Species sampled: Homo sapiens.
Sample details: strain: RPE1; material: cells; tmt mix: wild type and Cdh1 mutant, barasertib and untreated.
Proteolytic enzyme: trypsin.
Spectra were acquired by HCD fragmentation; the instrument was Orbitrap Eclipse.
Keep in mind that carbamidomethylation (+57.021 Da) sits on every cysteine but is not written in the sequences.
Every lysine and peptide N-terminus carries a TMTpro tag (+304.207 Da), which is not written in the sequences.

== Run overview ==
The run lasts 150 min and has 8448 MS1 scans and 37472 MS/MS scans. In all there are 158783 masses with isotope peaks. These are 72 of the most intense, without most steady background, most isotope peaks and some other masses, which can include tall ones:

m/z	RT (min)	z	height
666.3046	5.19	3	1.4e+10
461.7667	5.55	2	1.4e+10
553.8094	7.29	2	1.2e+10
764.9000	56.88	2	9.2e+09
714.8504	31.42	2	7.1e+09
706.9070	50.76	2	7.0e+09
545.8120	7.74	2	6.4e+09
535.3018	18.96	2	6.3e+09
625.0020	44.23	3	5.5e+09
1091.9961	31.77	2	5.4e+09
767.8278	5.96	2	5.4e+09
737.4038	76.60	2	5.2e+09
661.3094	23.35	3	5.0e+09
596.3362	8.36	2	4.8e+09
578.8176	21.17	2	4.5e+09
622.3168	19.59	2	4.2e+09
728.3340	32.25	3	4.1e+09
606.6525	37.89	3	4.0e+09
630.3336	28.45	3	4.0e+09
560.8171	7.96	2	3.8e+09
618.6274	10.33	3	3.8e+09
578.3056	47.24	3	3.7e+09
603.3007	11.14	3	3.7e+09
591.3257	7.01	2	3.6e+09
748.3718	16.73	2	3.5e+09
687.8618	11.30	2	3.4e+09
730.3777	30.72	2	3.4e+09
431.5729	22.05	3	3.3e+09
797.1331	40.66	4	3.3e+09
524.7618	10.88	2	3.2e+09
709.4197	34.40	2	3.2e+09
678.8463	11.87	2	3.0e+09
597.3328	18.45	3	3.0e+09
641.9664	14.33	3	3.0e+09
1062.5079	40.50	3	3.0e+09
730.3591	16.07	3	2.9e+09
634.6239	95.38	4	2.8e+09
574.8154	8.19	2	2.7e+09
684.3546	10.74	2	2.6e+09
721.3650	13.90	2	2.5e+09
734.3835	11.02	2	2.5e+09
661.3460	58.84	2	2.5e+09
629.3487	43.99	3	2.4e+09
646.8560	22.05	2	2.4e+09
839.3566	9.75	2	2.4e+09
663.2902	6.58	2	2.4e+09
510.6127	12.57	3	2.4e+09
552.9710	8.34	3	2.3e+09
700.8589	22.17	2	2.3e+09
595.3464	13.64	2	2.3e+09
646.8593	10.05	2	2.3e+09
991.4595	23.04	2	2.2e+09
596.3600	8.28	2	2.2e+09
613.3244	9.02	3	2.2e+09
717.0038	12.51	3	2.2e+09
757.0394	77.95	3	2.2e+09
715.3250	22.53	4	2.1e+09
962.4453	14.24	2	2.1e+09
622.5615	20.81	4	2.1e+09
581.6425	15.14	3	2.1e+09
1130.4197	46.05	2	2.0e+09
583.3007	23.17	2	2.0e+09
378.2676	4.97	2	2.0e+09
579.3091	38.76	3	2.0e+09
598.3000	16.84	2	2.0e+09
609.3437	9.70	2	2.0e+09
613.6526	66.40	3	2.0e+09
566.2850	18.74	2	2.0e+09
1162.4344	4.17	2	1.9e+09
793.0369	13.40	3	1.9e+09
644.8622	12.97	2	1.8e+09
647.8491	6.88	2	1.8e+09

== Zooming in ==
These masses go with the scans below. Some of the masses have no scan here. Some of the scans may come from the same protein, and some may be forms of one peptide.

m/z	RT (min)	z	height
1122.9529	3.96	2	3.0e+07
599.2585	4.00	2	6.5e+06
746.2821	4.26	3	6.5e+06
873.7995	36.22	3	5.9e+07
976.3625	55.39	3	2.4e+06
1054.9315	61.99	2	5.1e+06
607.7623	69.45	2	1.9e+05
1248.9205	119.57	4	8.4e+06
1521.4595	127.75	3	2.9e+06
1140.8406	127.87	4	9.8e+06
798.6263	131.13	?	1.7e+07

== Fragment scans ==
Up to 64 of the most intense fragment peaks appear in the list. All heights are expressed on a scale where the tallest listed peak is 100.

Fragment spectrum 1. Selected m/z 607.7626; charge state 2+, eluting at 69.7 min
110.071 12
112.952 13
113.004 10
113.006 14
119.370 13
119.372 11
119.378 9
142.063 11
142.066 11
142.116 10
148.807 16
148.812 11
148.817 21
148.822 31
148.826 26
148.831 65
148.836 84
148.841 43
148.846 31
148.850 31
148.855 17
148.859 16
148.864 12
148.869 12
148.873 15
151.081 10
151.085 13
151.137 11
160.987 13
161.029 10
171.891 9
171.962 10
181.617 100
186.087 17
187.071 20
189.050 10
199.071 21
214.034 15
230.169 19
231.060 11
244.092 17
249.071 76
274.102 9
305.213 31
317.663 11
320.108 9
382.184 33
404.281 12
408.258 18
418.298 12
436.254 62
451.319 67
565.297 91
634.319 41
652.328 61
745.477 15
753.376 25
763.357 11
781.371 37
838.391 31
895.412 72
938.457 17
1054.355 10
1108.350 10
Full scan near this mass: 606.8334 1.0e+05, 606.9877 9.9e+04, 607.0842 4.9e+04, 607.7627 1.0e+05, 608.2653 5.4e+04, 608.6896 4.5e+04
Fragment annotation: {"y2": 249.071, "y3": 320.108, "b1": 436.254, "b2": 565.297, "b3": 652.328, "b4": 781.371, "b5": 838.391, "b6": 895.412, "y2-H2O": 231.060, "b3-H2O": 634.319, "b4-H2O": 763.357, "a1": 408.258, "a4": 753.376, "int(GGA)": 186.087, "int(EGG)": 244.092, "int(SEG)": 274.102, "intact tag": 305.213}
Assignment: MESEGGADD
Confidence in the match: 99%
Protein: Heterogeneous nuclear ribonucleoproteins C1/C2 (HNRNPC, P07910) (or a close relative)

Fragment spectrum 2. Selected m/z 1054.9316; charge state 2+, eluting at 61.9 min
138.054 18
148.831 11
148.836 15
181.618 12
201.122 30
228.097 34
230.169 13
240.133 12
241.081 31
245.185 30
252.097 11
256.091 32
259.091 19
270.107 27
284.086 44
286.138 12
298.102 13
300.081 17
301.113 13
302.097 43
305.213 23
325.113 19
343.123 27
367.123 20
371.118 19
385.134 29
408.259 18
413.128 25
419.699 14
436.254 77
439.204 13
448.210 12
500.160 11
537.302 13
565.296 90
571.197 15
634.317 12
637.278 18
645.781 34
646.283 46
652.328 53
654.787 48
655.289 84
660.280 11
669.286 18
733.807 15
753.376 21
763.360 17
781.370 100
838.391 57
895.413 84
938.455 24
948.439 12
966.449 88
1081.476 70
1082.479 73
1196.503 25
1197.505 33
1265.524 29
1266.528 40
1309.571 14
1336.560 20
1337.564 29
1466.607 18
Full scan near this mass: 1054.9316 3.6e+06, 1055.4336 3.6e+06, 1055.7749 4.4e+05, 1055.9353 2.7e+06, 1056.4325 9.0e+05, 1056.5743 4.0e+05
Compared with scan 1, this peptide measures about 894.34 Da heavier. The peaks in common include that scan's b1, b2, b3, b4, b5 and b6.
Fragment annotation: {"y2": 245.185, "b1": 436.254, "b2": 565.296, "b3": 652.328, "b4": 781.370, "b5": 838.391, "b6": 895.413, "b7": 966.449, "b8": 1081.476, "b9": 1196.503, "b3-H2O": 634.317, "b4-H2O": 763.360, "b7-H2O": 948.439, "b10-H3PO4": 1265.524, "b11-H3PO4": 1336.560, "a1": 408.259, "a2": 537.302, "a4": 753.376, "a7": 938.455, "int(EE-H2O)": 241.081, "int(EE)": 259.091, "int(GDL)": 286.138, "int(GGAD)": 301.113, "int(ADD)": 302.097, "intact tag": 305.213, "b8 iso1": 1082.479, "b9 iso1": 1197.505, "b10-H3PO4 iso1": 1266.528, "b11-H3PO4 iso1": 1337.564}
Assignment: MESEGGADDS(ph)AEEGDLL
Confidence in the match: 99%
Protein: Heterogeneous nuclear ribonucleoproteins C1/C2 (HNRNPC, P07910)

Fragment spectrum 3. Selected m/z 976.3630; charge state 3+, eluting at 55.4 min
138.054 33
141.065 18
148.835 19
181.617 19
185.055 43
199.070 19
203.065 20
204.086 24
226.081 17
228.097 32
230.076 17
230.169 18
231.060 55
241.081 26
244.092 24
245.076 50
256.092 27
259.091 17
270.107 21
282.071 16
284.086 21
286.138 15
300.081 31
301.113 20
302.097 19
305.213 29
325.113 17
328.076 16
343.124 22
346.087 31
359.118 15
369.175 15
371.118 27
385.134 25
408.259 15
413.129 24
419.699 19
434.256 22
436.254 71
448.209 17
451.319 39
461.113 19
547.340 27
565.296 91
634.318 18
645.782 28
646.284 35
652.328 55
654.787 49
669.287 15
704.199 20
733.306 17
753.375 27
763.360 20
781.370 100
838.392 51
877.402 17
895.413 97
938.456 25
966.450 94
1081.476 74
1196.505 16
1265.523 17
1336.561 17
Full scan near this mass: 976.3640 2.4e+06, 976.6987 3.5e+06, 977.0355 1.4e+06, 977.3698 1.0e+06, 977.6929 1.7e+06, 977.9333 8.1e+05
Compared with scan 2, this peptide measures about 818.22 Da heavier. The peaks in common include scan 2's b2, b3, b4, b5, b6, b7, b8 and b9.
Fragment annotation: {"b1": 436.254, "b2": 565.296, "b3": 652.328, "b4": 781.370, "b5": 838.392, "b6": 895.413, "b7": 966.450, "b8": 1081.476, "b9": 1196.505, "y2-H2O": 245.076, "y3-H2O": 359.118, "y6-H2O": 704.199, "b3-H2O": 634.318, "b4-H2O": 763.360, "b6-H2O": 877.402, "b10-H3PO4": 1265.523, "b11-H3PO4": 1336.561, "a1": 408.259, "a4": 753.375, "a7": 938.456, "int(DD-CO)": 203.065, "int(NE-H2O)": 226.081, "int(DN)": 230.076, "int(DD)": 231.060, "int(EE-H2O)": 241.081, "int(NE)": 244.092, "int(EE)": 259.091, "int(GDL)": 286.138, "int(GGAD)": 301.113, "int(ADD)": 302.097, "int(DDD)": 346.087, "int(DDDD)": 461.113, "intact tag": 305.213}
Assignment: MESEGGADDS(ph)AEEGDLLDDDDNED
Confidence in the match: 90%
Protein: Heterogeneous nuclear ribonucleoproteins C1/C2 (HNRNPC, P07910)

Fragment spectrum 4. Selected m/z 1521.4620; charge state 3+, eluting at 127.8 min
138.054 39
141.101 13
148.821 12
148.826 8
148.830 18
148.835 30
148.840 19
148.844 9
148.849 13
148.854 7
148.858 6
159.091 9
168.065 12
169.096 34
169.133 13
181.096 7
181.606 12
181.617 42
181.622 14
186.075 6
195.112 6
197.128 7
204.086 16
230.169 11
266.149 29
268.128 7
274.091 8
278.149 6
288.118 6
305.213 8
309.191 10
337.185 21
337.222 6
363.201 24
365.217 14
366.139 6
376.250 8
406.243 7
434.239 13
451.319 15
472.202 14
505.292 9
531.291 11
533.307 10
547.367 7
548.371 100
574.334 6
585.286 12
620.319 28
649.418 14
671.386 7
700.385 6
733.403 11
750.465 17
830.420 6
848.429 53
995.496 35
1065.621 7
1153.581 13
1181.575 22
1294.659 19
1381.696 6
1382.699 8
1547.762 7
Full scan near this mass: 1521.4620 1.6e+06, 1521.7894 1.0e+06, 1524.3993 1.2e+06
Fragment annotation: {"y1": 451.319, "y2": 548.371, "y3": 649.418, "y4": 750.465, "b1": 376.250, "b2": 505.292, "b3": 620.319, "b4": 733.403, "b5": 848.429, "b6": 995.496, "b7": 1181.575, "b8": 1294.659, "b9": 1381.696, "b5-H2O": 830.420, "a7": 1153.581, "int(PPA)": 266.149, "int(TGE)": 288.118, "int(PAPA)": 337.185, "int(PPPA)": 363.201, "int(PAPV)": 365.217, "int(PPAPA)": 434.239, "int(PSTGE)": 472.202, "int(PPPAPA)": 531.291, "int(PAPAPV)": 533.307, "int(PSTGEL)": 585.286, "imm. W": 159.091, "intact tag": 305.213, "b9 iso1": 1382.699}
Assignment: AEDLDFWLSTTPPPAPAPAPAPVPSTGELSVNT(ph)VTTPK isolated at M+2
Confidence in the match: 45%
Alternatives: AEDLDFWLSTTPPPAPAPAPAPVPSTGELS(ph)VNTVTTPK isolated at M+2 20%; AEDLDFWLSTT(ph)PPPAPAPAPAPVPSTGELSVNTVTTPK isolated at M+2 15%; something unlisted 20%
Protein: a variant or close relative of Isoform 2 of AP-3 complex subunit delta-1 (AP3D1, O14617-2), if the peptide is right

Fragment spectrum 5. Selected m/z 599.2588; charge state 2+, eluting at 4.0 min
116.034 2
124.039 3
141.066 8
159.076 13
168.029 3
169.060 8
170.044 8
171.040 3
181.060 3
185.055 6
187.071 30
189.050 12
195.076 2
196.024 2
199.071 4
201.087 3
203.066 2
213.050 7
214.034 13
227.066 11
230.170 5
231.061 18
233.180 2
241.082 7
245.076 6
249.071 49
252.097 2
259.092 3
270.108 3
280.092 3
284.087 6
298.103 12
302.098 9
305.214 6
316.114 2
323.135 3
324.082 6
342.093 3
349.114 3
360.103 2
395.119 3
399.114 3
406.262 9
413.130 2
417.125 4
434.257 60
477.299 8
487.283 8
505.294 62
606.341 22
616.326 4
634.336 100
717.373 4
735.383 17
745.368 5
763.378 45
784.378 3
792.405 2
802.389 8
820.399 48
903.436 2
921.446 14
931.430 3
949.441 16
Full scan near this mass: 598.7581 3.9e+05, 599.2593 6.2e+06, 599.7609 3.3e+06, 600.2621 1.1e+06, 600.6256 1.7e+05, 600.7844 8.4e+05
Fragment annotation: {"y2": 249.071, "b1": 434.257, "b2": 505.294, "b3": 634.336, "b4": 763.378, "b5": 820.399, "b6": 949.441, "y1-H2O": 116.034, "y2-H2O": 231.061, "y3-H2O": 360.103, "y4-H2O": 417.125, "b2-H2O": 487.283, "b3-H2O": 616.326, "b4-H2O": 745.368, "b5-H2O": 802.389, "b6-H2O": 931.430, "a1": 406.262, "a2": 477.299, "a3": 606.341, "a4": 735.383, "a5": 792.405, "a6": 921.446, "int(EG-CO)": 159.076, "int(EG-H2O)": 169.060, "int(EG)": 187.071, "int(AE)": 201.087, "int(ED-H2O)": 227.066, "int(EE-H2O)": 241.082, "int(ED)": 245.076, "int(EE)": 259.092, "int(GED-H2O)": 284.087, "int(EEG-H2O)": 298.103, "int(GED)": 302.098, "int(EEG)": 316.114, "intact tag": 305.214}
Assignment: EAEEGEDD
Confidence in the match: 99%
Protein: Heterogeneous nuclear ribonucleoproteins C1/C2 (HNRNPC, P07910) (or a close relative)

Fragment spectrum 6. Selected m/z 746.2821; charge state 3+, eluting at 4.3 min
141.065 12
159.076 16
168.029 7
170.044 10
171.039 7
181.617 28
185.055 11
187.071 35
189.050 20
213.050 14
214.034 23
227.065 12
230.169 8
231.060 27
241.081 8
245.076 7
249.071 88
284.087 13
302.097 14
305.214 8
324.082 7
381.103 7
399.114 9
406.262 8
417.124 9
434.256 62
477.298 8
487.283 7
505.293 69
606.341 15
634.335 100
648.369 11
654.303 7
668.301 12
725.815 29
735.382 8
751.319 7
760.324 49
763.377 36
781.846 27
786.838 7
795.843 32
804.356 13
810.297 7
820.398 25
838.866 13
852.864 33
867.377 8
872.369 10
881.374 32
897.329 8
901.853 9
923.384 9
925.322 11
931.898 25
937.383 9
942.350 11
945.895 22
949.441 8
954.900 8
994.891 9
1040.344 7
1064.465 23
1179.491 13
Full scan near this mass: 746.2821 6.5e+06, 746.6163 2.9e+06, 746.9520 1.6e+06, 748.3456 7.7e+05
Against scan 5, this peptide measures about 1039.32 Da heavier. The peaks in common include that scan's b1, b2, b3, b4, b5, b6 and y2.
Fragment annotation: {"y2": 249.071, "b1": 434.256, "b2": 505.293, "b3": 634.335, "b4": 763.377, "b5": 820.398, "b6": 949.441, "b7": 1064.465, "b8": 1179.491, "b9²⁺": 668.301, "b10²⁺": 725.815, "b13²⁺": 901.853, "b15²⁺": 994.891, "y2-H2O": 231.060, "y4-H2O": 417.124, "b2-H2O": 487.283, "b11-H3PO4²⁺": 760.324, "b12-H3PO4²⁺": 795.843, "b13-H3PO4²⁺": 852.864, "b14-H3PO4²⁺": 881.374, "b15-H3PO4²⁺": 945.895, "a1": 406.262, "a2": 477.298, "a3": 606.341, "a4": 735.382, "int(EG-CO)": 159.076, "int(EG)": 187.071, "int(ED-H2O)": 227.065, "int(ED)": 245.076, "int(GED-H2O)": 284.087, "int(GED)": 302.097, "intact tag": 305.214}
Assignment: EAEEGEDDRDS(ph)ANGEDD
Confidence in the match: 99%
Protein: Heterogeneous nuclear ribonucleoproteins C1/C2 (HNRNPC, P07910)

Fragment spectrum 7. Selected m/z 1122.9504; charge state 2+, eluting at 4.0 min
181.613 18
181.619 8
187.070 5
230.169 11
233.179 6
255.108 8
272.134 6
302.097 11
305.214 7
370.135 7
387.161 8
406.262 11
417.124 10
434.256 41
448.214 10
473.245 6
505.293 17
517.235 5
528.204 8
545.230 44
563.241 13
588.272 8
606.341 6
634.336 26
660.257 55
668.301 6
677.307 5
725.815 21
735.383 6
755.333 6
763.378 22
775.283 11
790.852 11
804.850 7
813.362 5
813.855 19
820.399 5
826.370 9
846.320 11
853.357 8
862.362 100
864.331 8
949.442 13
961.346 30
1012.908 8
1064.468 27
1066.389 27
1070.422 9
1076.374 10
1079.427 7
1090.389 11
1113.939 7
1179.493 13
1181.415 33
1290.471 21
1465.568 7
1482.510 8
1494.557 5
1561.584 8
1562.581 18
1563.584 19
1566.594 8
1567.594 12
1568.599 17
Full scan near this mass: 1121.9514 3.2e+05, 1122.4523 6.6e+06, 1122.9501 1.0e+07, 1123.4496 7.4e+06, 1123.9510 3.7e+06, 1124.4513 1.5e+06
Against scan 5, this peptide measures about 1047.38 Da heavier. Shared peaks include scan 5's b1, b2, b3, b4, b5 and b6.
Fragment annotation: {"y10": 1066.389, "y11": 1181.415, "y14": 1482.510, "b1": 434.256, "b2": 505.293, "b3": 634.336, "b4": 763.378, "b5": 820.399, "b6": 949.442, "b7": 1064.468, "b8": 1179.493, "b9²⁺": 668.301, "b10²⁺": 725.815, "b12²⁺": 804.850, "b13²⁺": 862.362, "b16²⁺": 1012.908, "b17²⁺": 1070.422, "b13-H2O²⁺": 853.357, "a1": 406.262, "a3": 606.341, "a4": 735.383, "prec-H2O²⁺": 1113.939, "int(EG)": 187.070, "int(DR)": 272.134, "int(GED)": 302.097, "int(DDR)": 387.161, "int(GEDD)": 417.124, "intact tag": 305.214}
Assignment: EAEEGEDDRDSAN(deam)GEDDS
Confidence in the match: 99%
Protein: Heterogeneous nuclear ribonucleoproteins C1/C2 (HNRNPC, P07910)

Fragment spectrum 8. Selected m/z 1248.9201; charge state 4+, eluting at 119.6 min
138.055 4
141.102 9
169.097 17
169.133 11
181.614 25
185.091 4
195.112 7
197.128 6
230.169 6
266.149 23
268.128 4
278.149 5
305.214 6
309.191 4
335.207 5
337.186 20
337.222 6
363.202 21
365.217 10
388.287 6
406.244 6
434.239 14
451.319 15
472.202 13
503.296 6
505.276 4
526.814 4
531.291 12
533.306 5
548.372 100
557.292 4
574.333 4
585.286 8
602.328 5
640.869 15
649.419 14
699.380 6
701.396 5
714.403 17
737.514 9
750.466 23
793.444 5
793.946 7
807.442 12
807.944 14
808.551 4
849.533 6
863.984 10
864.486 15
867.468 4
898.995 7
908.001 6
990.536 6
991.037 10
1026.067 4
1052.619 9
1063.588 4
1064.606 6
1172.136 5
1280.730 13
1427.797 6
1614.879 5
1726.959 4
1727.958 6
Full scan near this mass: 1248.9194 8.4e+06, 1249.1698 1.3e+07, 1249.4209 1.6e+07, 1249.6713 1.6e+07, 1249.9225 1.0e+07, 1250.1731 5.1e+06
Fragment annotation: {"y1": 451.319, "y2": 548.372, "y3": 649.419, "y4": 750.466, "y5": 849.533, "b1": 737.514, "b2": 808.551, "b4": 1052.619, "b4²⁺": 526.814, "b6": 1280.730, "b6²⁺": 640.869, "b7": 1427.797, "b7²⁺": 714.403, "b8²⁺": 807.442, "b9": 1726.959, "b9²⁺": 863.984, "b10-NH3²⁺": 898.995, "int(PA-CO)": 141.102, "int(PA)": 169.097, "int(PV-CO)": 169.133, "int(PS)": 185.091, "int(PP)": 195.112, "int(PV)": 197.128, "int(PPA)": 266.149, "int(PAPA)": 337.186, "int(PPPA)": 363.202, "int(PAPV)": 365.217, "int(PPAPA)": 434.239, "int(PSTGE)": 472.202, "int(PAPAPA)": 505.276, "int(PPPAPA)": 531.291, "int(PAPAPV)": 533.306, "int(PSTGEL)": 585.286, "intact tag": 305.214, "b8²⁺ iso1": 807.944, "b9²⁺ iso1": 864.486, "b9 iso1": 1727.958}
Assignment: KAEDLDFWLSTT(ph)PPPAPAPAPAPVPSTGELSVNTVTTPK
Confidence in the match: 30%
Alternatives: KAEDLDFWLSTTPPPAPAPAPAPVPSTGELS(ph)VNTVTTPK 20%; KAEDLDFWLSTTPPPAPAPAPAPVPS(ph)TGELSVNTVTTPK 15%; KAEDLDFWLSTTPPPAPAPAPAPVPST(ph)GELSVNTVTTPK 10%; something unlisted 25%
Protein: a variant or close relative of Isoform 2 of AP-3 complex subunit delta-1 (AP3D1, O14617-2), if the peptide is right

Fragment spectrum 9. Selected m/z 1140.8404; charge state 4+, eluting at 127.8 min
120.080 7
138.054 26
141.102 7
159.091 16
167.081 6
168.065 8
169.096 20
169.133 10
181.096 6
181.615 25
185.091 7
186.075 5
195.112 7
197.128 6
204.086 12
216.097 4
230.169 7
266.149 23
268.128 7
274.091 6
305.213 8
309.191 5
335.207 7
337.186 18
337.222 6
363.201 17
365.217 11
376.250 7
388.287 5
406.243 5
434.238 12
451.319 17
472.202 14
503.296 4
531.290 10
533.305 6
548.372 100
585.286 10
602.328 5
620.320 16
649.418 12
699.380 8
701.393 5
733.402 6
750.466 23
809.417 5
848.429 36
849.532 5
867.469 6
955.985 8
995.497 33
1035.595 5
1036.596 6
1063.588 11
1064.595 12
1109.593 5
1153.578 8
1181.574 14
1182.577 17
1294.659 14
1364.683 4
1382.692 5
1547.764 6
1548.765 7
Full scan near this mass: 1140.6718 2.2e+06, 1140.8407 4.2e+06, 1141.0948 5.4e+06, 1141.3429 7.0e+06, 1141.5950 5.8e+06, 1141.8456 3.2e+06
Fragment annotation: {"y1": 451.319, "y2": 548.372, "y3": 649.418, "y4": 750.466, "y5": 849.532, "b1": 376.250, "b3": 620.320, "b4": 733.402, "b5": 848.429, "b6": 995.497, "b7": 1181.574, "b8": 1294.659, "a7": 1153.578, "int(PA-CO)": 141.102, "int(PS-H2O)": 167.081, "int(PA)": 169.096, "int(PV-CO)": 169.133, "int(PS)": 185.091, "int(PP)": 195.112, "int(PV)": 197.128, "int(NT)": 216.097, "int(PPA)": 266.149, "int(PAPA)": 337.186, "int(PPPA)": 363.201, "int(PAPV)": 365.217, "int(PPAPA)": 434.238, "int(PSTGE)": 472.202, "int(PPPAPA)": 531.290, "int(PAPAPV)": 533.305, "int(PSTGEL)": 585.286, "imm. F": 120.080, "imm. W": 159.091, "intact tag": 305.213, "b7 iso1": 1182.577}
Assignment: AEDLDFWLSTT(ph)PPPAPAPAPAPVPSTGELSVNTVTTPK
Confidence in the match: 35%
Alternatives: AEDLDFWLSTTPPPAPAPAPAPVPSTGELS(ph)VNTVTTPK 15%; AEDLDFWLSTTPPPAPAPAPAPVPS(ph)TGELSVNTVTTPK 10%; AEDLDFWLSTTPPPAPAPAPAPVPSTGELSVNT(ph)VTTPK 10%; something unlisted 30%
Protein: a variant or close relative of Isoform 2 of AP-3 complex subunit delta-1 (AP3D1, O14617-2), if the peptide is right

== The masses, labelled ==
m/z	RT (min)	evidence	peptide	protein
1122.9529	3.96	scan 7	EAEEGEDDRDSAN(deam)GEDDS	HNRNPC
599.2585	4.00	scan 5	EAEEGEDD	HNRNPC (or a close relative)
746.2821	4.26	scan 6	EAEEGEDDRDS(ph)ANGEDD	HNRNPC
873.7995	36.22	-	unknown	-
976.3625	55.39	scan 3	MESEGGADDS(ph)AEEGDLLDDDDNED	HNRNPC
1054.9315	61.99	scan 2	MESEGGADDS(ph)AEEGDLL	HNRNPC
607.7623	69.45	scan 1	MESEGGADD	HNRNPC (or a close relative)
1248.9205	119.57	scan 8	KAEDLDFWLSTT(ph)PPPAPAPAPAPVPSTGELSVNTVTTPK (only a guess)	a variant or close relative of AP3D1, if the peptide is right
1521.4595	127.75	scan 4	AEDLDFWLSTTPPPAPAPAPAPVPSTGELSVNT(ph)VTTPK isolated at M+2 (only a guess)	a variant or close relative of AP3D1, if the peptide is right
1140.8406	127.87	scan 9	AEDLDFWLSTT(ph)PPPAPAPAPAPVPSTGELSVNTVTTPK (only a guess)	a variant or close relative of AP3D1, if the peptide is right
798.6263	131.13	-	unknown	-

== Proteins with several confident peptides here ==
- Scans 1, 2, 3, 5, 6 and 7: 6 peptides of Heterogeneous nuclear ribonucleoproteins C1/C2 (HNRNPC, P07910). These scans cover residues 251-274 and 289-306 of its 306 residues. 2 of the peptides could also come from a close relative.